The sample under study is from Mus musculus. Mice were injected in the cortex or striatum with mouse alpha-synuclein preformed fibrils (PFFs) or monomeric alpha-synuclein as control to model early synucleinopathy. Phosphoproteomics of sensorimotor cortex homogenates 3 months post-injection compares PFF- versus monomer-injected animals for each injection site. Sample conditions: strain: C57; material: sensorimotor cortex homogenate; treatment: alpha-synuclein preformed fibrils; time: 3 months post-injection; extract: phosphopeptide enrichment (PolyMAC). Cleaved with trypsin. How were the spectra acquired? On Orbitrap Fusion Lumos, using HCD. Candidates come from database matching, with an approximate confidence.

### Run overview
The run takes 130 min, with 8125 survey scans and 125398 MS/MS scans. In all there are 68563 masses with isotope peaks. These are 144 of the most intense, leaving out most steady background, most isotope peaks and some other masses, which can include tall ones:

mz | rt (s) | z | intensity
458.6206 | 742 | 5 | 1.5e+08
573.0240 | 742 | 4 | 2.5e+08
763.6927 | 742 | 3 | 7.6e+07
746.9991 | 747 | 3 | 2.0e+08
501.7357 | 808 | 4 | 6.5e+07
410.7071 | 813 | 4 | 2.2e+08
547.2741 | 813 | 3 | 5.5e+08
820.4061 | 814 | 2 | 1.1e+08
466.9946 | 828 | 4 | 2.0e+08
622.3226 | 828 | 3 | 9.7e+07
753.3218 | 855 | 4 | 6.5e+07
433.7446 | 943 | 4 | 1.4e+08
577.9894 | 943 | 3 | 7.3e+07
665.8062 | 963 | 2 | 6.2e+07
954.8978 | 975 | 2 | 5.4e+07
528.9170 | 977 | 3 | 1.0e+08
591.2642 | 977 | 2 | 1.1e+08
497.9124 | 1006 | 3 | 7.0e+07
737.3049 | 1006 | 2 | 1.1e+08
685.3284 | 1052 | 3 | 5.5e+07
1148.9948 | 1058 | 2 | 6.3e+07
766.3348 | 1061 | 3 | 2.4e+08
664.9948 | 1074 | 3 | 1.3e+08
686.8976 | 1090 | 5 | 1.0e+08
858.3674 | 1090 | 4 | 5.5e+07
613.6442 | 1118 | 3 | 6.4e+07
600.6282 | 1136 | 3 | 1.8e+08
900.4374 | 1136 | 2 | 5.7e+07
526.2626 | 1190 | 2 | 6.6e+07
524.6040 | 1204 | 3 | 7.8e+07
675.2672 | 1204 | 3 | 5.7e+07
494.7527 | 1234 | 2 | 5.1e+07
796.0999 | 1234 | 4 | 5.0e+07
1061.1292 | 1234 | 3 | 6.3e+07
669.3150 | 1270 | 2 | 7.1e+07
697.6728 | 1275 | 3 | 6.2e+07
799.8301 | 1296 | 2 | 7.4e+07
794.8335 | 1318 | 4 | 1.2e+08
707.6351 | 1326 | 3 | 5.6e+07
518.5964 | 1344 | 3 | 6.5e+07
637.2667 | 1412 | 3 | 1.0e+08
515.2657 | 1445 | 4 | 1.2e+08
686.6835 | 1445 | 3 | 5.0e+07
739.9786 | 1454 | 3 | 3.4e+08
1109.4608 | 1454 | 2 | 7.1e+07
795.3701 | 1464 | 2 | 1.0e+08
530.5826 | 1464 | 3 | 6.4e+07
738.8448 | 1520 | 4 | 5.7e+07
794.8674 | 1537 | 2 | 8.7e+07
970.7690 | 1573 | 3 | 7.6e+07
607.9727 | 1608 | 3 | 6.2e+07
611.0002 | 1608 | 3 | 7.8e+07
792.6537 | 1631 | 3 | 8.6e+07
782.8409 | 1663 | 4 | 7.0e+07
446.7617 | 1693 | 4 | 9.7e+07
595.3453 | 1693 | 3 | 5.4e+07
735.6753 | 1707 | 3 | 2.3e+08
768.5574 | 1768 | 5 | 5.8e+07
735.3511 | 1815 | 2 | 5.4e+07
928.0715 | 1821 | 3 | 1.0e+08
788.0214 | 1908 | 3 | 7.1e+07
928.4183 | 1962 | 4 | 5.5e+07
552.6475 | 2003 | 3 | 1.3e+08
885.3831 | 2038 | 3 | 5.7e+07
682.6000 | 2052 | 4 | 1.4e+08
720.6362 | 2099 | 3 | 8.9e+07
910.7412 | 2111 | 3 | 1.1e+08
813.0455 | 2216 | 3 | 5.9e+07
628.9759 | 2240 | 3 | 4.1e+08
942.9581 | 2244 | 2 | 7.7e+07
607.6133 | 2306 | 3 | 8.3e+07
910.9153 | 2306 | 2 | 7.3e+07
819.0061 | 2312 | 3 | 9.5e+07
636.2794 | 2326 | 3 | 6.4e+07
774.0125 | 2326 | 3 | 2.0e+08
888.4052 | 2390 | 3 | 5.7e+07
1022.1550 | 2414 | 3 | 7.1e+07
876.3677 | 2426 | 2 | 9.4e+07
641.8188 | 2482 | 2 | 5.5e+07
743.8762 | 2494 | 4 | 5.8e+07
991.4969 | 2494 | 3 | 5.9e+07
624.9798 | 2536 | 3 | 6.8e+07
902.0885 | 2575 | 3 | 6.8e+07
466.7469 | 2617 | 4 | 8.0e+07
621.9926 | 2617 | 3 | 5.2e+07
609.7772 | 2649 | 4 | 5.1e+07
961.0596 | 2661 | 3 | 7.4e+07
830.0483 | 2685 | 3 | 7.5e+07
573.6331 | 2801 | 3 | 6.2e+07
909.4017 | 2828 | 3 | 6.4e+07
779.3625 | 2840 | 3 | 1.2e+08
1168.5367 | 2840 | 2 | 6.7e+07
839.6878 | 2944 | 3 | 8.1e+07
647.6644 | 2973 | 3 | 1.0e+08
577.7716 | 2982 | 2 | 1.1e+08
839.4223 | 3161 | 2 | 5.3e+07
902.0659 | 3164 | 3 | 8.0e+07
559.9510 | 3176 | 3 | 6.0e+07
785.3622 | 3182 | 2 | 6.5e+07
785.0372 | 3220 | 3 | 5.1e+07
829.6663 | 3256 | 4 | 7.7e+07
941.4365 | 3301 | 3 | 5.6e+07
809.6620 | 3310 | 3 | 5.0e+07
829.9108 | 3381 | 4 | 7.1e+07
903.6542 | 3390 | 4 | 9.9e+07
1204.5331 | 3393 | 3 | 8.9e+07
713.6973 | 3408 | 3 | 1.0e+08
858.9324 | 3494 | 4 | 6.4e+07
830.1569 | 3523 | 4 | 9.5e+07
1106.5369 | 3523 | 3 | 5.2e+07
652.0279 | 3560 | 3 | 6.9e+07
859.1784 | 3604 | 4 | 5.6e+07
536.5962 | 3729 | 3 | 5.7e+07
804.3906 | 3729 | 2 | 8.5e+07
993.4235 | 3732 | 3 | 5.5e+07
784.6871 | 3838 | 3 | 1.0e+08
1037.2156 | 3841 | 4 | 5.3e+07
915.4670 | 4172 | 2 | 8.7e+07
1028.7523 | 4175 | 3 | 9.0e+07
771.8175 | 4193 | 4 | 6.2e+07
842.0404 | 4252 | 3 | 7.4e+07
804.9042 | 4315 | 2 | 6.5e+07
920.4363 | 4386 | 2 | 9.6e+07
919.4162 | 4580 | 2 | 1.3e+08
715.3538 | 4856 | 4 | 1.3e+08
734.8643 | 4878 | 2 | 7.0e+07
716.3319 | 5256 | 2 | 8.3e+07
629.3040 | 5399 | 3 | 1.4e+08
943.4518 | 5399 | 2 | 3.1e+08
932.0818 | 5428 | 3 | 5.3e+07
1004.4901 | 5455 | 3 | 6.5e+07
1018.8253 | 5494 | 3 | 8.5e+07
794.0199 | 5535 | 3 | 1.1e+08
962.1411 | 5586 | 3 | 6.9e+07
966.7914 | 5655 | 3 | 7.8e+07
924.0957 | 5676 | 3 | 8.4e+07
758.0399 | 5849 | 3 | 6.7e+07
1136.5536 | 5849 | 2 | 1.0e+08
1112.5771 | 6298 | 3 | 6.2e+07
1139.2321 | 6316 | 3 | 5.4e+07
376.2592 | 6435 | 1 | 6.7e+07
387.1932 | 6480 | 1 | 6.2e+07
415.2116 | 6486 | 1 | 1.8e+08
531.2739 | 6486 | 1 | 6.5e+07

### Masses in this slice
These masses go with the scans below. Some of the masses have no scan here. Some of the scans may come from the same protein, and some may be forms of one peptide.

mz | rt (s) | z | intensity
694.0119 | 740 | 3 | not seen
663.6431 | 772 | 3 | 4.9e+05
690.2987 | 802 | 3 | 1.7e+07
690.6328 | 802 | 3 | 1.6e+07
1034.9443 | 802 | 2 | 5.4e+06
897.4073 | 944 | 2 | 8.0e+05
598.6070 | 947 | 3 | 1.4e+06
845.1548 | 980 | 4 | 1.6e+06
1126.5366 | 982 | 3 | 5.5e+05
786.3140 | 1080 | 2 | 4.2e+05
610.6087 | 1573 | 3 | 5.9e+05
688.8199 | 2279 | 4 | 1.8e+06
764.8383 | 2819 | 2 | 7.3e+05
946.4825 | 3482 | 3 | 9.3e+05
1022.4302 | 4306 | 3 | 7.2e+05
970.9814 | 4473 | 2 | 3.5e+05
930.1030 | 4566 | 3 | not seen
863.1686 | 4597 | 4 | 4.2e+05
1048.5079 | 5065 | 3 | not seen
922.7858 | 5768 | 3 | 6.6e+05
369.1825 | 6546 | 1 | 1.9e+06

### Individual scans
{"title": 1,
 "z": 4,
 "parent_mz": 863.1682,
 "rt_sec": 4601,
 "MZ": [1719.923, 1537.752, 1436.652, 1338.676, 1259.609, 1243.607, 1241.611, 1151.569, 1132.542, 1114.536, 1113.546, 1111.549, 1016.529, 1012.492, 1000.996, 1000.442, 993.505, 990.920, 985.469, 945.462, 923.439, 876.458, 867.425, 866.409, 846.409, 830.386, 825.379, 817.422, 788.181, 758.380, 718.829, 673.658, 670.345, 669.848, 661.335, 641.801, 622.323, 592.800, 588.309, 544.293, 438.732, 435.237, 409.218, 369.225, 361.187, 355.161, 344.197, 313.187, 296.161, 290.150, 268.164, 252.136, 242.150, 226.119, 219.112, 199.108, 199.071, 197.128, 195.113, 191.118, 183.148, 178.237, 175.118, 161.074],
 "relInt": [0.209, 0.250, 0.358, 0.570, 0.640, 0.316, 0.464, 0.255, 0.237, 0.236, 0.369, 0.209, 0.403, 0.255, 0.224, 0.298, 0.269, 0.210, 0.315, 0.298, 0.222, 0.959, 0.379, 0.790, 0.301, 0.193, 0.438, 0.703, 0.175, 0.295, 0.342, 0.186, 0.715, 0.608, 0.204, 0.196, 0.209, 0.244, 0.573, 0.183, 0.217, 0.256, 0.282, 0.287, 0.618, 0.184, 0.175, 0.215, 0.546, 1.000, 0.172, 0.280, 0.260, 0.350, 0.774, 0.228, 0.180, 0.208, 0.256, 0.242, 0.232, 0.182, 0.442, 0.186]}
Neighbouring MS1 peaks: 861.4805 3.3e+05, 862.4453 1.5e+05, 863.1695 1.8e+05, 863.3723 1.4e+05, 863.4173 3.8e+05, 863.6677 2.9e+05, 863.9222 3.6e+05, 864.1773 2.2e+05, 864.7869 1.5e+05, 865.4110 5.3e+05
What each peak is: 175.118 [y1] | 409.218 [y3] | 876.458 [y7] | 438.732 [y7^2+] | 641.801 [y11^2+] | 1436.652 [y13] | 718.829 [y13^2+] | 866.409 [y16^2+] | 219.112 [b2] | 290.150 [b3] | 361.187 [b4] | 592.800 [y11-H3PO4^2+] | 1241.611 [y12-H3PO4] | 1338.676 [y13-H3PO4] | 669.848 [y13-H3PO4^2+] | 817.422 [y16-H3PO4^2+] | 1132.542 [y22-H3PO4^2+] | 191.118 [a2] | 195.113 [int PP] | 197.128 [int VP] | 199.108 [int PT] | 226.119 [int QP] | 242.150 [int QL] | 252.136 [int PGP] | 268.164 [int AVP] | 296.161 [int PPT] | 355.161 [int PEQ] | 435.237 [int PTVH] | 670.345 [y13-H3PO4^2+ iso1]
Candidate peptides:
* AFAAVPTVHPPENSATQPPTPGPAAS(ph)PEQLSFR: 0.90

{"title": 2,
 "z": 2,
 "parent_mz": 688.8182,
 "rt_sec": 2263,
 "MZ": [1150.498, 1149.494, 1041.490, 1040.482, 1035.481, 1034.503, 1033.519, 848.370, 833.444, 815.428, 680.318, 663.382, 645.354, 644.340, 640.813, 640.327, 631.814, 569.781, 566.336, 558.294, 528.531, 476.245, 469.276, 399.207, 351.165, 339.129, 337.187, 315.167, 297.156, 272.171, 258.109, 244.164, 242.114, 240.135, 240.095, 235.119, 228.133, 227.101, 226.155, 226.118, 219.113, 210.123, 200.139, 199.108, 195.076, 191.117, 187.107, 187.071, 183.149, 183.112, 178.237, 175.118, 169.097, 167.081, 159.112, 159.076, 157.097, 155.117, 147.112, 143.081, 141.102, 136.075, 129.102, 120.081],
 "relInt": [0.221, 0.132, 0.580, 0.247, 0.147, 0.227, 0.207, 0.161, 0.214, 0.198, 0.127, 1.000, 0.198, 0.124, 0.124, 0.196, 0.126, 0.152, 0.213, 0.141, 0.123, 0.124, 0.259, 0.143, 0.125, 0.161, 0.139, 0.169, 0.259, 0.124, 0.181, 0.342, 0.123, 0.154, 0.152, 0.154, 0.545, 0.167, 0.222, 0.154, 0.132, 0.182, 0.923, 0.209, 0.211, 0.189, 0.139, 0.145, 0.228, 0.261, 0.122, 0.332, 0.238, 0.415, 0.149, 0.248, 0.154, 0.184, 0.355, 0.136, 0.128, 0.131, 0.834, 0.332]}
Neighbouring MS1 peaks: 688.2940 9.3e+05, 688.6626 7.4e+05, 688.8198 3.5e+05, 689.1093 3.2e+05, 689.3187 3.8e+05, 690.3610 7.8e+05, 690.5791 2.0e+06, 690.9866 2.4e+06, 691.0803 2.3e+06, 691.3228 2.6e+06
What each peak is: 147.112 [y1] | 469.276 [y5] | 566.336 [y6] | 663.382 [y7] | 1149.494 [y11] | 228.133 [b2] | 315.167 [b3] | 129.102 [y1-H2O] | 833.444 [y9-H3PO4] | 210.123 [b2-H2O] | 297.156 [b3-H2O] | 200.139 [a2] | 226.118 [int GPA]
Candidate peptides:
* NLSMTS(ph)PPPGPAK: 0.65
* NLSMT(ph)SPPPGPAK: 0.30
The peaks do not settle the modification site.

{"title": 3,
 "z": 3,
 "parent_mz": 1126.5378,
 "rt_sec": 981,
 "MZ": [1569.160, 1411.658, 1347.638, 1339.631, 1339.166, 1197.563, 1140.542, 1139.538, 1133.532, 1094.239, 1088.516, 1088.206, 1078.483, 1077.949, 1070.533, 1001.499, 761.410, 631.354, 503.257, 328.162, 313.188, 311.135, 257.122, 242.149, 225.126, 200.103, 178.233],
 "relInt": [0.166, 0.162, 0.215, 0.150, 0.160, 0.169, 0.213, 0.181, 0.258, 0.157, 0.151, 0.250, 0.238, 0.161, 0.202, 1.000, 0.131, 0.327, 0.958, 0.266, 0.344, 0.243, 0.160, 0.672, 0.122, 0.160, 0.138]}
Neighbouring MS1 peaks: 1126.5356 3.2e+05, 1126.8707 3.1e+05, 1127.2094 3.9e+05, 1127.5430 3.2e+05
What each peak is: 503.257 [y5] | 631.354 [y6] | 1001.499 [y10] | 242.149 [b2] | 313.188 [b3] | 1070.533 [y11-H3PO4] | 225.126 [b2-NH3] | 200.103 [int QA] | 257.122 [int QQ] | 328.162 [int QAQ]
Candidate peptides:
* IQAQQQATKPSKEVSGPNETSS(ph)PGSEKPSGSR: 0.35
* IQAQQQATKPSKEVSGPNETS(ph)SPGSEKPSGSR: 0.05
* IQAQQQATKPSKEVS(ph)GPNETSSPGSEKPSGSR: 0.05
* IQAQQQATKPS(ph)KEVSGPNETSSPGSEKPSGSR: 0.05
* none of these: 0.50
The peaks do not settle the modification site.

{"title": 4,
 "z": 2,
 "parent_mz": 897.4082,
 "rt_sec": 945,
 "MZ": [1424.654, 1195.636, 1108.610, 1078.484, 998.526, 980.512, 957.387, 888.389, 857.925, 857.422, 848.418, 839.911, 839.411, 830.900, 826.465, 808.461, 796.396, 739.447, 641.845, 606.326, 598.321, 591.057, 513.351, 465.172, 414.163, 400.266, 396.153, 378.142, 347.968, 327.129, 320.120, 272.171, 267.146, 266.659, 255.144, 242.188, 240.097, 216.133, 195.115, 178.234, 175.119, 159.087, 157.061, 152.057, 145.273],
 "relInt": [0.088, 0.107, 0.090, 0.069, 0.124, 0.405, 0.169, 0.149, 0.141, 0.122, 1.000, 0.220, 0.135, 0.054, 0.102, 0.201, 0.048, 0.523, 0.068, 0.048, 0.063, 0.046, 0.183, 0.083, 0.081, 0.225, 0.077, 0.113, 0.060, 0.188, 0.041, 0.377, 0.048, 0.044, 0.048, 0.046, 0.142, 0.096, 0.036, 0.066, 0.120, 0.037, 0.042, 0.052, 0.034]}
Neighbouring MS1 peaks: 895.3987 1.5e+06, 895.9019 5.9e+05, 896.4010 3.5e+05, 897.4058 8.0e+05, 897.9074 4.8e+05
What each peak is: 175.119 [y1] | 272.171 [y2] | 400.266 [y3] | 513.351 [y4] | 739.447 [y6] | 1078.484 [y9] | 240.097 [b2] | 327.129 [b3] | 414.163 [b4] | 255.144 [y2-NH3] | 808.461 [y7-H3PO4] | 980.512 [y9-H3PO4] | 1108.610 [y10-H3PO4] | 1195.636 [y11-H3PO4] | 598.321 [y11-H3PO4^2+] | 641.845 [y12-H3PO4^2+] | 396.153 [b4-H2O] | 957.387 [b10-H3PO4] | 1424.654 [b14-H3PO4] | 848.418 [precursor-H3PO4^2+] | 216.133 [int SK] | 242.188 [int LK]
Candidate peptides:
* (pyro)-QQSSSSKGDS(ph)PELKPR: 0.98

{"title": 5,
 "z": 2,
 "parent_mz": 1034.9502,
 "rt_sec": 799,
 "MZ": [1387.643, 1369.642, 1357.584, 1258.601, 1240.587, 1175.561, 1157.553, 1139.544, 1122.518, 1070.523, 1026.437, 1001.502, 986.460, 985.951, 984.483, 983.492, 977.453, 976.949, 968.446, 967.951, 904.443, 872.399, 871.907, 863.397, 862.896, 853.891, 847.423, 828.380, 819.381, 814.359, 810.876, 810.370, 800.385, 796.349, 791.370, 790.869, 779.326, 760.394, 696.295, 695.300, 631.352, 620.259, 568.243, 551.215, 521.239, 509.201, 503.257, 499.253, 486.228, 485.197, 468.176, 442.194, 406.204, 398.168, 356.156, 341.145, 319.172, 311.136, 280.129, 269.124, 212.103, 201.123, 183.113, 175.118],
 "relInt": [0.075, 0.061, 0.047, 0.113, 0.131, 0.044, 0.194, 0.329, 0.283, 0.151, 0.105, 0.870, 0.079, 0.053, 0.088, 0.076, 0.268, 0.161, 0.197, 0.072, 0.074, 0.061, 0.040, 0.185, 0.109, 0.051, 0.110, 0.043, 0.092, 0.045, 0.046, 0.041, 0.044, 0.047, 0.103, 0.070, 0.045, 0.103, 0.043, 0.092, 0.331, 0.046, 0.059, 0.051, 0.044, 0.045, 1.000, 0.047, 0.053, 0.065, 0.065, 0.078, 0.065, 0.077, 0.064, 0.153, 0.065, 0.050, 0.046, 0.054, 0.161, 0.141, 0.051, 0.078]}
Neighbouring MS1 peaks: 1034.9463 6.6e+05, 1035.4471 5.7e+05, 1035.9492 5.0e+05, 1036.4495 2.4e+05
What each peak is: 175.118 [y1] | 319.172 [y3] | 406.204 [y4] | 503.257 [y5] | 631.352 [y6] | 760.394 [y7] | 847.423 [y8] | 904.443 [y9] | 1001.502 [y10] | 814.359 [b8] | 486.228 [y5-NH3] | 983.492 [y10-H2O] | 1070.523 [y11-H3PO4] | 1157.553 [y12-H3PO4] | 1258.601 [y13-H3PO4] | 1387.643 [y14-H3PO4] | 828.380 [y17-H3PO4^2+] | 871.907 [y18-H3PO4^2+] | 695.300 [b7-H2O] | 796.349 [b8-H2O] | 201.123 [a2] | 985.951 [precursor-H3PO4^2+] | 1026.437 [precursor-NH3^2+] | 212.103 [int PN] | 269.124 [int GPN] | 341.145 [int PNE] | 356.156 [int SGPN] | 398.168 [int GPNE] | 442.194 [int PNET] | 499.253 [int PGSEK] | 986.460 [precursor-H3PO4^2+ iso1]
Candidate peptides:
* EVSGPNETSS(ph)PGSEKPSGSR: 0.98

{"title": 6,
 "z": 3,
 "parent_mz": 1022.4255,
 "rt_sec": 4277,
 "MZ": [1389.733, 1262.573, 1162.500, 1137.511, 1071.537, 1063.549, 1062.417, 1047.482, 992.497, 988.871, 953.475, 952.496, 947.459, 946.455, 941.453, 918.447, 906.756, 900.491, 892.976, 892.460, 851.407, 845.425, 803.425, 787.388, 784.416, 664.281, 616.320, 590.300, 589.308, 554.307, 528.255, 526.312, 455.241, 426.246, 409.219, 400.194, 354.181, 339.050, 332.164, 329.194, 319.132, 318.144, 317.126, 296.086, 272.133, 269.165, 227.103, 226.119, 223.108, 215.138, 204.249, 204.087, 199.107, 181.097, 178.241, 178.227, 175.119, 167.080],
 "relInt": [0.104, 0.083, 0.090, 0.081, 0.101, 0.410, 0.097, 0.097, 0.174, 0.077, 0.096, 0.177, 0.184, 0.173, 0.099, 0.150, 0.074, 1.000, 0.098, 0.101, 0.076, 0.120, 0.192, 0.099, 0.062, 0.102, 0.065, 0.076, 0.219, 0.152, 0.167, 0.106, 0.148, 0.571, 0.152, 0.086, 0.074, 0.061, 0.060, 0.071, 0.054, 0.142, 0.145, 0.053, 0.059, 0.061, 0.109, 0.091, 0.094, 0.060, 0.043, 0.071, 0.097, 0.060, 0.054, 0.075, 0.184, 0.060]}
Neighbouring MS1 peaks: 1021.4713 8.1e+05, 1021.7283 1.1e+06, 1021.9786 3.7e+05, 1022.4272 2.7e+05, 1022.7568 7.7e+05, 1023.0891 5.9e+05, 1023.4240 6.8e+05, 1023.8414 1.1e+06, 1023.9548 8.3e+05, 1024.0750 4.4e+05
What each peak is: 175.119 [y1] | 329.194 [y3] | 426.246 [y4] | 589.308 [y5] | 900.491 [y8] | 1063.549 [y9] | 1389.733 [y12] | 941.453 [y16^2+] | 409.219 [y4-NH3] | 892.460 [y16-H3PO4^2+] | 223.108 [a2] | 318.144 [int PGY]
Candidate peptides:
* YSPGYC(cam)SSDS(ph)PLDS(ph)PTKYPTLYPPGR: 0.35
* YS(ph)PGYC(cam)SSDSPLDS(ph)PTKYPTLYPPGR: 0.30
* YSPGYC(cam)S(ph)SDSPLDS(ph)PTKYPTLYPPGR: 0.05
* YSPGYC(cam)SS(ph)DSPLDS(ph)PTKYPTLYPPGR: 0.05
* none of these: 0.25
The peaks do not settle the modification site.

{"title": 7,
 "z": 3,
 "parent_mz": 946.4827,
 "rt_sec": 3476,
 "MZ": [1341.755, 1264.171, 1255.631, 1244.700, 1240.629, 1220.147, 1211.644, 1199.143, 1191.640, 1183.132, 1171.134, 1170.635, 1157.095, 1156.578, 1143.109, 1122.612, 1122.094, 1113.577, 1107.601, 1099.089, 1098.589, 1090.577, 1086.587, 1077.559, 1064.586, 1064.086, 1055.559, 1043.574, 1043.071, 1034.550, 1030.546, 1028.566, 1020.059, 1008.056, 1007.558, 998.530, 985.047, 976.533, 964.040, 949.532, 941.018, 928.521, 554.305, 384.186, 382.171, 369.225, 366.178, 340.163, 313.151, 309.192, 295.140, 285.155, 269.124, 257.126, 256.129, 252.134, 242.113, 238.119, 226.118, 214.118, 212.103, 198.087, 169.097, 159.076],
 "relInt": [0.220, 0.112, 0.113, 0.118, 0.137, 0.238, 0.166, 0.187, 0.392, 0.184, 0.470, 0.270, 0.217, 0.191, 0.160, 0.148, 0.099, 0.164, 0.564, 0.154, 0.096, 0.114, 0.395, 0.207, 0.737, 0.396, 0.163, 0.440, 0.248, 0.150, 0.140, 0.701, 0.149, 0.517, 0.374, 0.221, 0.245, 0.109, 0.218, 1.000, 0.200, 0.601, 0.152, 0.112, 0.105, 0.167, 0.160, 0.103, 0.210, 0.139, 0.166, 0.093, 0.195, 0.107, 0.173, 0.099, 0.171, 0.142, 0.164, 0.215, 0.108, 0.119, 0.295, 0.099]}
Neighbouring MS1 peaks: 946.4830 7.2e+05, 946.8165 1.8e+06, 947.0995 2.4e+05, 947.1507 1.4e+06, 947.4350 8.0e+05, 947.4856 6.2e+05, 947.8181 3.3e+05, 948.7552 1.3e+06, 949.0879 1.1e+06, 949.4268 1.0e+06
What each peak is: 369.225 [y3] | 1107.601 [y9] | 554.305 [y9^2+] | 998.530 [y17^2+] | 1077.559 [y19^2+] | 1156.578 [y21^2+] | 1240.629 [y23^2+] | 214.118 [b3] | 1090.577 [y9-NH3] | 949.532 [y17-H3PO4^2+] | 985.047 [y18-H3PO4^2+] | 1028.566 [y19-H3PO4^2+] | 1064.086 [y20-H3PO4^2+] | 1143.109 [y22-H3PO4^2+] | 1191.640 [y23-H3PO4^2+] | 1220.147 [y24-H3PO4^2+] | 340.163 [b5-H2O] | 226.118 [int GPA] | 238.119 [int PAS-H2O] | 242.113 [int SGP] | 256.129 [int PAS] | 313.151 [int ASGP] | 1064.586 [y20-H3PO4^2+ iso1]
Candidate peptides:
* AAASGPASASAPAAEILLT(ph)PAREERPPR: 0.90

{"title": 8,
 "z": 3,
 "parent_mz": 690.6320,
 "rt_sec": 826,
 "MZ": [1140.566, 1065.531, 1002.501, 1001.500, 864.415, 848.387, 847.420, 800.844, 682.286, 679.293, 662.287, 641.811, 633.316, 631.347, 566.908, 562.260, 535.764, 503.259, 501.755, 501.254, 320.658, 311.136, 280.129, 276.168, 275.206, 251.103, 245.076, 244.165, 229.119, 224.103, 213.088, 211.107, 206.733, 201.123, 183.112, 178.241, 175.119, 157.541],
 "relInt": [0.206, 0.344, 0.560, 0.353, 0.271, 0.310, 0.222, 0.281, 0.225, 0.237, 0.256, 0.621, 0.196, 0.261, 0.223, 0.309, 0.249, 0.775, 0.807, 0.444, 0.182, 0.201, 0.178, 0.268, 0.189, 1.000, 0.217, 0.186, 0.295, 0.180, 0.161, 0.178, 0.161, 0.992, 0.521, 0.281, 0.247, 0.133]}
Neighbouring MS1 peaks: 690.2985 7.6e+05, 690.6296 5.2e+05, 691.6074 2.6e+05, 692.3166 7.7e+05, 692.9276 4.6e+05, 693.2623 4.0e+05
What each peak is: 175.119 [y1] | 503.259 [y5] | 631.347 [y6] | 847.420 [y8] | 1001.500 [y10] | 501.254 [y10^2+] | 229.119 [b2] | 535.764 [y11-H3PO4^2+] | 211.107 [b2-H2O] | 201.123 [a2] | 501.755 [y10^2+ iso1] | 1002.501 [y10 iso1]
Candidate peptides:
* EVSGPNETSS(ph)PGSEKPSGSR as its M+1 isotope: 0.85
* none of these: 0.15

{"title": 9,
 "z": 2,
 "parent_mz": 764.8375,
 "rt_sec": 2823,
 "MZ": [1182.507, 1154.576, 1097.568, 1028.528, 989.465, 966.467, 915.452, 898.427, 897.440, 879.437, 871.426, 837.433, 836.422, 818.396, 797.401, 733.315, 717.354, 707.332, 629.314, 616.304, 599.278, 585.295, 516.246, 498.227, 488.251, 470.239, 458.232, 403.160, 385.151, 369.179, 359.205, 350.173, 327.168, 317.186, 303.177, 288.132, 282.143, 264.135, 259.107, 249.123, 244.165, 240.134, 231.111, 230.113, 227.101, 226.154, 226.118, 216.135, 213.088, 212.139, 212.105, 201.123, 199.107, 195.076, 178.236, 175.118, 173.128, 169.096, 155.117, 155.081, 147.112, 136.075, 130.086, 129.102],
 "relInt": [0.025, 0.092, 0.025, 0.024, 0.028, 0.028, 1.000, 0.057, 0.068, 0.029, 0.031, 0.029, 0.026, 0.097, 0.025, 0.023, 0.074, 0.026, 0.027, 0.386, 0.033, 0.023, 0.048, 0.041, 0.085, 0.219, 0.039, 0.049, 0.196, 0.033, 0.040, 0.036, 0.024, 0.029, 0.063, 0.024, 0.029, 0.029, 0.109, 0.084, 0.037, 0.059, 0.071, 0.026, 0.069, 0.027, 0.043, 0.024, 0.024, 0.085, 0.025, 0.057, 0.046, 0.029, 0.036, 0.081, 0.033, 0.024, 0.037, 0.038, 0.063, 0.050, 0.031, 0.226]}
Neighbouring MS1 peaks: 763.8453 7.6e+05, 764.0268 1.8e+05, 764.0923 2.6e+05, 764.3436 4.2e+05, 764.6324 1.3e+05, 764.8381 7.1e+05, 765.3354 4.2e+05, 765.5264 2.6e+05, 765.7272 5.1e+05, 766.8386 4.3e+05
What each peak is: 175.118 [y1] | 303.177 [y2] | 616.304 [y5] | 717.354 [y6] | 818.396 [y7] | 915.452 [y8] | 458.232 [y8^2+] | 1028.528 [y9] | 599.278 [y5-NH3] | 350.173 [y6-H2O^2+] | 897.440 [y8-H2O] | 898.427 [y8-NH3] | 1097.568 [y10-H3PO4] | 1154.576 [y11-H3PO4] | 259.107 [b2-H2O] | 403.160 [b4-H3PO4] | 516.246 [b5-H3PO4] | 249.123 [a2] | 199.107 [int PT]
Candidate peptides:
* EFGS(ph)LPTTPSEQR: 0.99

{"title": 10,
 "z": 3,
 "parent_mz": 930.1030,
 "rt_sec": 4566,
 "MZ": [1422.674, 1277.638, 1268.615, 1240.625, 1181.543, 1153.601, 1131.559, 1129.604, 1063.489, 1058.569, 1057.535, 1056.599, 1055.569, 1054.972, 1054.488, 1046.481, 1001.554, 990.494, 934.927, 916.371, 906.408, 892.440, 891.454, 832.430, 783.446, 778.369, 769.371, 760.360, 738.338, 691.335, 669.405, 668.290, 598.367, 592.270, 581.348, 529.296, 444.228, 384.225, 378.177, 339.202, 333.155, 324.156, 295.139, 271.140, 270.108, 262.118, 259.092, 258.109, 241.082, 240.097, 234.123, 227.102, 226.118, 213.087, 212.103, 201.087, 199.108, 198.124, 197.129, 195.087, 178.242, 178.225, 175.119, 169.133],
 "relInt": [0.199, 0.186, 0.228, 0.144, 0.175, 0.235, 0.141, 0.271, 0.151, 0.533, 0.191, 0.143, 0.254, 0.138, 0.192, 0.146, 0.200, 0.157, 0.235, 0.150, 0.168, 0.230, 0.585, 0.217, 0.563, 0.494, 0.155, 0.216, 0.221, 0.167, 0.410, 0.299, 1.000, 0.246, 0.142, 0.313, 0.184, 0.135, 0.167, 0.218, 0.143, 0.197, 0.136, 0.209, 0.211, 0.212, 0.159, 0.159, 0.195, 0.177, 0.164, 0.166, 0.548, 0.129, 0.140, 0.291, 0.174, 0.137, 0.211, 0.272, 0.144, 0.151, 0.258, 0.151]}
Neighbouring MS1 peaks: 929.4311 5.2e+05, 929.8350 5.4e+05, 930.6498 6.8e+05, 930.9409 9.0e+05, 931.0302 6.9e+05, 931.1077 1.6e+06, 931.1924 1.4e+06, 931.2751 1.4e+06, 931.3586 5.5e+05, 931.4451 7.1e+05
What each peak is: 175.119 [y1] | 592.270 [y5] | 691.335 [y6] | 778.369 [y7] | 891.454 [y8] | 1153.601 [y10] | 1268.615 [y11] | 1422.674 [y13] | 195.087 [b2] | 760.360 [y7-H2O] | 769.371 [b15-H3PO4^2+] | 270.108 [int PGD]
Candidate peptides:
* HGVFLVRDSSTS(ph)PGDYVLSVSENSR: 0.55
* HGVFLVRDSS(ph)TSPGDYVLSVSENSR: 0.15
* HGVFLVRDS(ph)STSPGDYVLSVSENSR: 0.10
* HGVFLVRDSST(ph)SPGDYVLSVSENSR: 0.10
The peaks do not settle the modification site.

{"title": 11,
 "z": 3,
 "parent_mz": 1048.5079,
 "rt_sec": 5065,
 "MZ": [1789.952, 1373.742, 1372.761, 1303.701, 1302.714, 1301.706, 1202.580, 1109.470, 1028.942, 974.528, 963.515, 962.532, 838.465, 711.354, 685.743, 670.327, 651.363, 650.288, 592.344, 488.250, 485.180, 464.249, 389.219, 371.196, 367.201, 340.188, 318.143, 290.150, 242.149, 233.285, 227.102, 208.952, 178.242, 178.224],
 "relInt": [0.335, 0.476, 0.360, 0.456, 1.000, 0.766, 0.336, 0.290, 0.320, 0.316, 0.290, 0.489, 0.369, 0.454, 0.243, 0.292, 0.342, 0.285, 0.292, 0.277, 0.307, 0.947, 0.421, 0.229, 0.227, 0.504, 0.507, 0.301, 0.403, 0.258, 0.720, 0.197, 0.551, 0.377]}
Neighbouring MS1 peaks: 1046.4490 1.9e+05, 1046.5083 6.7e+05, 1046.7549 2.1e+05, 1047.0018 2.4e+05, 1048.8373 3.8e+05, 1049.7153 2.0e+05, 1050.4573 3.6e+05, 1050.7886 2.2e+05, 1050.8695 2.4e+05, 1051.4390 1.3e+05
What each peak is: 367.201 [y3] | 464.249 [y4] | 592.344 [y5] | 962.532 [y8] | 1301.706 [y11] | 651.363 [y11^2+] | 1372.761 [y12] | 242.149 [b2] | 711.354 [b7-NH3] | 318.143 [int PGY] | 340.188 [int PEL] | 389.219 [int KPY] | 488.250 [int PGYVA] | 1302.714 [y11 iso1]
Candidate peptides:
* IQAGNMLGTAC(cam)GT(ph)PGYVAPELLEQKPYGK: 0.70
* IQAGNMLGT(ph)AC(cam)GTPGYVAPELLEQKPYGK: 0.15
* none of these: 0.15
The peaks do not settle the modification site.

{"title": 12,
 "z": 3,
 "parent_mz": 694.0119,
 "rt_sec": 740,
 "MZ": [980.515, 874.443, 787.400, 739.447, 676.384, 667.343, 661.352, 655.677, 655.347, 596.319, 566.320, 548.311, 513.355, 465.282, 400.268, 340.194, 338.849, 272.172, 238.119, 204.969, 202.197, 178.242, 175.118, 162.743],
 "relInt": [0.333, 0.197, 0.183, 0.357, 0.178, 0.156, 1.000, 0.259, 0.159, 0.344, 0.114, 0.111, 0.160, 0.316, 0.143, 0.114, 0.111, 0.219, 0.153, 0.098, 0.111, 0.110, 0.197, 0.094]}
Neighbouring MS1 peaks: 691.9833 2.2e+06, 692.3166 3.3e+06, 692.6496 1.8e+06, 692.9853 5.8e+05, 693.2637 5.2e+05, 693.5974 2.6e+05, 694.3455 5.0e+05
Against scan 4, this peptide measures about 286.21 Da heavier. Shared peaks include scan 4's y1, y2, y3, y4 and y6.
What each peak is: 175.118 [y1] | 272.172 [y2] | 400.268 [y3] | 513.355 [y4] | 739.447 [y6] | 787.400 [b7] | 874.443 [b8] | 980.515 [y9-H3PO4] | 596.319 [b5-NH3] | 661.352 [precursor-H3PO4^3+]
Candidate peptides:
* LRQQSSSSKGDS(ph)PELKPR: 0.90

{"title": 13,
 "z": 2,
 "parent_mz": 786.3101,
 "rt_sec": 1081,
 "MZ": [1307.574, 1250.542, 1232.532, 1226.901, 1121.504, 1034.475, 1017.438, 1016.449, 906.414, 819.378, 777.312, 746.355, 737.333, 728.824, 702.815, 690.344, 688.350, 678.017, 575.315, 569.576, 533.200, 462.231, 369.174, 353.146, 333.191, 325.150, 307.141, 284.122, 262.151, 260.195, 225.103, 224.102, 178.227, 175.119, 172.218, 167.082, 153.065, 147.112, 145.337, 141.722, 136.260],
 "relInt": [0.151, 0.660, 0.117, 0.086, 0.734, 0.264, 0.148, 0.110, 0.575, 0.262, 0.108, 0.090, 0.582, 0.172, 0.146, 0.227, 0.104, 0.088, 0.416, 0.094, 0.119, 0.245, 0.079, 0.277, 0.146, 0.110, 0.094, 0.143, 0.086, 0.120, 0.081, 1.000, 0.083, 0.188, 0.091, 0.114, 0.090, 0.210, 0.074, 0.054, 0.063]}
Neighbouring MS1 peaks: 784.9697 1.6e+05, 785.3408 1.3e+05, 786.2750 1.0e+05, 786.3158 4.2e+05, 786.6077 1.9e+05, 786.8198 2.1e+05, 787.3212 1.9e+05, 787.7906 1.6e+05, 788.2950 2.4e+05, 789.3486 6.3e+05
What each peak is: 175.119 [y1] | 262.151 [y2] | 333.191 [y3] | 462.231 [y4] | 575.315 [y5] | 690.344 [y6] | 819.378 [y7] | 906.414 [y8] | 1034.475 [y9] | 1121.504 [y10] | 1250.542 [y11] | 1307.574 [y12] | 702.815 [y13^2+] | 1017.438 [y9-NH3] | 1232.532 [y11-H2O] | 167.082 [b2-H3PO4] | 224.102 [b3-H3PO4] | 353.146 [b4-H3PO4] | 737.333 [precursor-H3PO4^2+] | 777.312 [precursor-H2O^2+] | 284.122 [int PGE]
Candidate peptides:
* S(ph)PGESQSEDIEASR: 0.90

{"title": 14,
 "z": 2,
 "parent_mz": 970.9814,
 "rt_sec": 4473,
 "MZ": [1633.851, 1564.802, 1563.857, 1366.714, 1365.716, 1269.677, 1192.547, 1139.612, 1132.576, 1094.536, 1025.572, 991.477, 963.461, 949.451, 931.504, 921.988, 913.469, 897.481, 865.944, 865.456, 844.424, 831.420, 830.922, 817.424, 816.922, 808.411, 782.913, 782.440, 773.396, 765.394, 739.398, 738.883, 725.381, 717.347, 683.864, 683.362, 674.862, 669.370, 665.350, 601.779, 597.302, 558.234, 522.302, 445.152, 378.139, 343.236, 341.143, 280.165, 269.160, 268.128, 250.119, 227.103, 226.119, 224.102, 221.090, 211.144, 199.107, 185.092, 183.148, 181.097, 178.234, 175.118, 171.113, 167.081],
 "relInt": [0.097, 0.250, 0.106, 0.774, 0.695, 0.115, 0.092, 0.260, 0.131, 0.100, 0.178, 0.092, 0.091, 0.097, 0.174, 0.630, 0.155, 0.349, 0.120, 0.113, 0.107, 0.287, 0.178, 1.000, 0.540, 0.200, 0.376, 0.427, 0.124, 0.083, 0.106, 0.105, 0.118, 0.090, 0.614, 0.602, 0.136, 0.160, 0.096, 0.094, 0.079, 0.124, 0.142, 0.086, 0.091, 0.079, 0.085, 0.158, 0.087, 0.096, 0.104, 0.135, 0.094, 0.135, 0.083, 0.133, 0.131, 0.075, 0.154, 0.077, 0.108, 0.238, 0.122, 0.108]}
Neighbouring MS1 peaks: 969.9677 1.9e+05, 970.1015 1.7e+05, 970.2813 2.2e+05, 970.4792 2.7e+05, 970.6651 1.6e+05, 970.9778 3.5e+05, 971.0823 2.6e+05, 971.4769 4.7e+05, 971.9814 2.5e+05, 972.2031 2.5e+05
What each peak is: 175.118 [y1] | 522.302 [y4] | 669.370 [y5] | 897.481 [y7] | 1025.572 [y8] | 1139.612 [y9] | 1365.716 [y11] | 683.362 [y11^2+] | 211.144 [b2] | 378.139 [b3] | 725.381 [y12-NH3^2+] | 773.396 [y13-H2O^2+] | 816.922 [y14-H3PO4^2+] | 865.456 [y15-H3PO4^2+] | 280.165 [b3-H3PO4] | 558.234 [b5-H2O] | 183.148 [a2] | 921.988 [precursor-H3PO4^2+] | 341.143 [int PEN] | 683.864 [y11^2+ iso1] | 817.424 [y14-H3PO4^2+ iso1] | 1366.714 [y11 iso1]
Candidate peptides:
* LPS(ph)PTPENKDLFFVTR: 0.60
* LPSPT(ph)PENKDLFFVTR: 0.40
The peaks do not settle the modification site.

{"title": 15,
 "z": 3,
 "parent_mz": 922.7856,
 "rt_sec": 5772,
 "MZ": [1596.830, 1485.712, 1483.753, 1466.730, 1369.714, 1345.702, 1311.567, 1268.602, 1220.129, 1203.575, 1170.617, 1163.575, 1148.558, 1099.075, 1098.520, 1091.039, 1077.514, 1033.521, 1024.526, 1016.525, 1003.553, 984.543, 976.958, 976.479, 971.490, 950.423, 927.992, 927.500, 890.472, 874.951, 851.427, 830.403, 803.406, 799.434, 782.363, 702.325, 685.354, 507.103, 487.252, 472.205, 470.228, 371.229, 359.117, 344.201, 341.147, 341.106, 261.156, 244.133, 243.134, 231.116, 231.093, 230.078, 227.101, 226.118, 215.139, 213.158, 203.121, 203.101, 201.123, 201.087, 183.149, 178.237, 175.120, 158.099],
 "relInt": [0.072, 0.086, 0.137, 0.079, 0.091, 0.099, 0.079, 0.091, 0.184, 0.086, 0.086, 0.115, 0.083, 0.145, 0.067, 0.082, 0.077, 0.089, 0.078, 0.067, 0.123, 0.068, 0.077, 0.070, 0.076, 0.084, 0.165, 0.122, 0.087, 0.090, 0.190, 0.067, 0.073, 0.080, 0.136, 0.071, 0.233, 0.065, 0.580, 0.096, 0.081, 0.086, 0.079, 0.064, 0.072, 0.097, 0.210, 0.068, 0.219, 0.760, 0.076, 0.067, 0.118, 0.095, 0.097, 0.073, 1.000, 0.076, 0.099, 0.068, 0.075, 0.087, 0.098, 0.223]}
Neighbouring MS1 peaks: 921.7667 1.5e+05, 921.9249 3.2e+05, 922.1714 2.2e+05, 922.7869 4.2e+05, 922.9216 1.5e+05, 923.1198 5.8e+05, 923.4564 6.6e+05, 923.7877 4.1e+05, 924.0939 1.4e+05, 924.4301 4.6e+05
What each peak is: 261.156 [y2] | 487.252 [y4] | 244.133 [y4^2+] | 685.354 [y6] | 1466.730 [y12] | 976.479 [y17^2+] | 1268.602 [y22^2+] | 231.116 [b2] | 344.201 [b3] | 702.325 [b6] | 470.228 [y4-NH3] | 851.427 [y8-H3PO4] | 1483.753 [y13-H3PO4] | 782.363 [y13-H2O^2+] | 1596.830 [y14-H3PO4] | 927.500 [y17-H3PO4^2+] | 1024.526 [y18-NH3^2+] | 1203.575 [y21-NH3^2+] | 203.121 [a2] | 201.123 [int LS] | 215.139 [int IE-CO] | 227.101 [int PE] | 230.078 [int ND] | 243.134 [int IE] | 341.147 [int PEN] | 371.229 [int LSGL] | 472.205 [int IEND]
Candidate peptides:
* MVIENDLSGLIDFTRLPS(ph)PTPENK: 0.85
* none of these: 0.15

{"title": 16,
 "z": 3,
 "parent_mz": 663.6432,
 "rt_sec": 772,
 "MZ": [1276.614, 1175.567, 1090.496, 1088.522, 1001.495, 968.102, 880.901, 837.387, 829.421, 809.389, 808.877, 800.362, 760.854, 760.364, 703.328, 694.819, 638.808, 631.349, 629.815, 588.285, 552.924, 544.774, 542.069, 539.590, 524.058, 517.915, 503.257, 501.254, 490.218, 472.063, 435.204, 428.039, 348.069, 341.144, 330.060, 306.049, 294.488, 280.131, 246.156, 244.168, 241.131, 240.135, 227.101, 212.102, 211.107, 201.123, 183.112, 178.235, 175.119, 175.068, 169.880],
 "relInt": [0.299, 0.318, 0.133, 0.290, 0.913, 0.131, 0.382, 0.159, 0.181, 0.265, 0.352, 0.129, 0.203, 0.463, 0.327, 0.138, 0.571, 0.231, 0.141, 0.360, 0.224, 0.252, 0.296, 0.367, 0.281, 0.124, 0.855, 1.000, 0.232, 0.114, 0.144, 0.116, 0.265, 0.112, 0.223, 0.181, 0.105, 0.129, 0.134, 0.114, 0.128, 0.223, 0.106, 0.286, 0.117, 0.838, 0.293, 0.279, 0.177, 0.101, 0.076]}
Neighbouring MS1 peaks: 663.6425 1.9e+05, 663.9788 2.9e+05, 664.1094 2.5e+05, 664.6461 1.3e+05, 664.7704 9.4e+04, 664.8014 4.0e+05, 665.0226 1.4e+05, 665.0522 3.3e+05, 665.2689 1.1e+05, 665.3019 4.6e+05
Relative to scan 5, this peptide measures about 79.98 Da lighter. Shared peaks include scan 5's y1, y5, y6 and y10.
What each peak is: 175.119 [y1] | 503.257 [y5] | 631.349 [y6] | 1001.495 [y10] | 501.254 [y10^2+] | 1088.522 [y11] | 544.774 [y11^2+] | 1175.567 [y12] | 588.285 [y12^2+] | 1276.614 [y13] | 638.808 [y13^2+] | 703.328 [y14^2+] | 760.364 [y15^2+] | 808.877 [y16^2+] | 837.387 [y17^2+] | 880.901 [y18^2+] | 829.421 [y8-H2O] | 629.815 [y13-H2O^2+] | 694.819 [y14-NH3^2+] | 800.362 [y16-NH3^2+] | 211.107 [b2-H2O] | 201.123 [a2] | 212.102 [int PN] | 341.144 [int PNE]
Candidate peptides:
* EVSGPNETSSPGSEKPSGSR: 0.99

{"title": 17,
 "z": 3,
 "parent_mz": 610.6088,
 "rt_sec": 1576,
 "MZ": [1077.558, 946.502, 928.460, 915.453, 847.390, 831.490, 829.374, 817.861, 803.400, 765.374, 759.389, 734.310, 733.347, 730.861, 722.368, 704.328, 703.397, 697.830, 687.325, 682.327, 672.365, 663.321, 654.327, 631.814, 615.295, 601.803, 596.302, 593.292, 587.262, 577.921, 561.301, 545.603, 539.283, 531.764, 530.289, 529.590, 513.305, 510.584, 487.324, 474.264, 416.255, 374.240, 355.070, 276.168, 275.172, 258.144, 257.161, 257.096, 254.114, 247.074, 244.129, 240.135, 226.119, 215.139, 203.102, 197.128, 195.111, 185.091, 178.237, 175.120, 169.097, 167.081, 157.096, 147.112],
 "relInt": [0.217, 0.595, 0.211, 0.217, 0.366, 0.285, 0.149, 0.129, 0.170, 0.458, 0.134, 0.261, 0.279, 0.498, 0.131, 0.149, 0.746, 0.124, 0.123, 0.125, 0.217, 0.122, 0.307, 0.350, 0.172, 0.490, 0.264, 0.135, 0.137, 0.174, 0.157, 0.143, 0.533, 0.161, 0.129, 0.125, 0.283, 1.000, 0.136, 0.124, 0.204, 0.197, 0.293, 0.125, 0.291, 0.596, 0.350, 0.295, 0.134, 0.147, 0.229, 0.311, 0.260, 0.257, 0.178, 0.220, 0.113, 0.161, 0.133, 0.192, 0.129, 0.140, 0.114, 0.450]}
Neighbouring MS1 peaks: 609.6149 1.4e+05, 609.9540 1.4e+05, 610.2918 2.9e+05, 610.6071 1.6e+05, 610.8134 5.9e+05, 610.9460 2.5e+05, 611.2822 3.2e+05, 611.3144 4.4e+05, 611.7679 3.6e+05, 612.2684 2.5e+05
What each peak is: 175.120 [y1] | 531.764 [y9^2+] | 596.302 [y10^2+] | 631.814 [y11^2+] | 682.327 [y12^2+] | 730.861 [y13^2+] | 203.102 [b2] | 765.374 [y14-H3PO4^2+] | 185.091 [b2-H2O]
Candidate peptides:
* TTS(ph)PTAESVRPTESMR: 0.90

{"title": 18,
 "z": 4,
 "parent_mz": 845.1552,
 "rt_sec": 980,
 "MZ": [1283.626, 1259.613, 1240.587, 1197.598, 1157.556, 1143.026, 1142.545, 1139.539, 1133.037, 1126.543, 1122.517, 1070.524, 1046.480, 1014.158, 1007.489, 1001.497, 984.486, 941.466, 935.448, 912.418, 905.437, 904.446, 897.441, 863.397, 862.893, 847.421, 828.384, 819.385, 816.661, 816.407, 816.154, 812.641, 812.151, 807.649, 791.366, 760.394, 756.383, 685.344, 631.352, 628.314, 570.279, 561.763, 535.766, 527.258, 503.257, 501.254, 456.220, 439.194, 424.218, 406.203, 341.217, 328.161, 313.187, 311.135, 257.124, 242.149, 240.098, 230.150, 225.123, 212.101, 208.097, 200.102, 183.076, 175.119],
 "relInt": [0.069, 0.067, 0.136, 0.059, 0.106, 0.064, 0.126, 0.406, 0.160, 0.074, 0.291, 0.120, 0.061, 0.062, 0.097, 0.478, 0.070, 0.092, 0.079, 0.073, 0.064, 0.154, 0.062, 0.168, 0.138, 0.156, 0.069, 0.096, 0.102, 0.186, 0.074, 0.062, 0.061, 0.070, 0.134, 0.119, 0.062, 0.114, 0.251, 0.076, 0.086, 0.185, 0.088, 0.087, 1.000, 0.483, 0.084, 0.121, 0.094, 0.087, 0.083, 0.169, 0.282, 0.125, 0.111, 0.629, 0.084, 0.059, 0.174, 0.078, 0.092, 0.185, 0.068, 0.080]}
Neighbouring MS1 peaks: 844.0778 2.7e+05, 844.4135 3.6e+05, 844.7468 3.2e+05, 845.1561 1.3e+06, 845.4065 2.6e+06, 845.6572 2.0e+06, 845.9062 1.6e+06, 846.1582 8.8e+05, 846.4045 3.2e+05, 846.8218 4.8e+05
Compared with scan 5, this peptide measures about 1308.71 Da heavier. Shared peaks include that scan's y1, y4, y5, y6, y7, y8, y9 and y10.
What each peak is: 175.119 [y1] | 406.203 [y4] | 503.257 [y5] | 631.352 [y6] | 760.394 [y7] | 847.421 [y8] | 424.218 [y8^2+] | 904.446 [y9] | 1001.497 [y10] | 501.254 [y10^2+] | 242.149 [b2] | 313.187 [b3] | 1070.524 [y11-H3PO4] | 535.766 [y11-H3PO4^2+] | 1157.556 [y12-H3PO4] | 828.384 [y17-H3PO4^2+] | 225.123 [b2-NH3] | 1126.543 [precursor^3+] | 200.102 [int QA] | 212.101 [int PN] | 230.150 [int TK] | 257.124 [int QQ] | 328.161 [int QAQ] | 456.220 [int QAQQ]
Candidate peptides:
* IQAQQQATKPSKEVSGPNETSS(ph)PGSEKPSGSR: 0.90

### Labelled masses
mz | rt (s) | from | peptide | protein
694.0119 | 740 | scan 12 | LRQQSSSSKGDS(ph)PELKPR | Dab2ip
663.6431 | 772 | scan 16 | EVSGPNETSSPGSEKPSGSR | Srcin1
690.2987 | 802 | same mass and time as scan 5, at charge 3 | EVSGPNETSS(ph)PGSEKPSGSR | Srcin1
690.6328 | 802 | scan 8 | EVSGPNETSS(ph)PGSEKPSGSR as its M+1 isotope | Srcin1
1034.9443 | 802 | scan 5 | EVSGPNETSS(ph)PGSEKPSGSR | Srcin1
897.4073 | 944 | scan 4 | (pyro)-QQSSSSKGDS(ph)PELKPR | Dab2ip
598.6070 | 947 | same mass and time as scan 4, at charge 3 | (pyro)-QQSSSSKGDS(ph)PELKPR | Dab2ip
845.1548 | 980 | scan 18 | IQAQQQATKPSKEVSGPNETSS(ph)PGSEKPSGSR | Srcin1
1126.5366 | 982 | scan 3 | IQAQQQATKPSKEVSGPNETSS(ph)PGSEKPSGSR (only a guess) | Srcin1, if the peptide is right
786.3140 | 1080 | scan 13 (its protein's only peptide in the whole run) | S(ph)PGESQSEDIEASR | Ube3a (rests on one peptide)
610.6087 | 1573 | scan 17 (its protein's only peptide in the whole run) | TTS(ph)PTAESVRPTESMR | Lipe (rests on one peptide)
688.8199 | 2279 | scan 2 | NLSMTS(ph)PPPGPAK (site uncertain) | Ahi1
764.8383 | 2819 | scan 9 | EFGS(ph)LPTTPSEQR | Stx7
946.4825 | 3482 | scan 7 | AAASGPASASAPAAEILLT(ph)PAREERPPR | Itm2c
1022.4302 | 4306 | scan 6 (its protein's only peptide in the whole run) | YSPGYC(cam)SSDS(ph)PLDS(ph)PTKYPTLYPPGR (only a guess) | Daglb, if the peptide is right (rests on one peptide)
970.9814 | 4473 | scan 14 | LPS(ph)PTPENKDLFFVTR (site uncertain) | Dab2ip
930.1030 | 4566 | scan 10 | HGVFLVRDSSTS(ph)PGDYVLSVSENSR (site uncertain) | Crk
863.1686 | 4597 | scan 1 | AFAAVPTVHPPENSATQPPTPGPAAS(ph)PEQLSFR | Scrib
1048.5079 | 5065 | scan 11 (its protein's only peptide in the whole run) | IQAGNMLGTAC(cam)GT(ph)PGYVAPELLEQKPYGK (site uncertain) | Pnck (rests on one peptide)
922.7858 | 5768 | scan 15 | MVIENDLSGLIDFTRLPS(ph)PTPENK | Dab2ip
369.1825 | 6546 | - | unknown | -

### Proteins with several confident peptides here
- Scans 4, 12, 14 and 15: 4 peptides of Disabled homolog 2-interacting protein (Dab2ip, Q3UHC7). These scans cover residues 685-715 and 967-984 of its 1189 residues.
- Scans 5, 8, 16 and 18: 2 peptides of SRC kinase signaling inhibitor 1 (Srcin1, Q9QWI6). These scans cover residues 1201-1232 of its 1250 residues. Scan 3 may belong here too.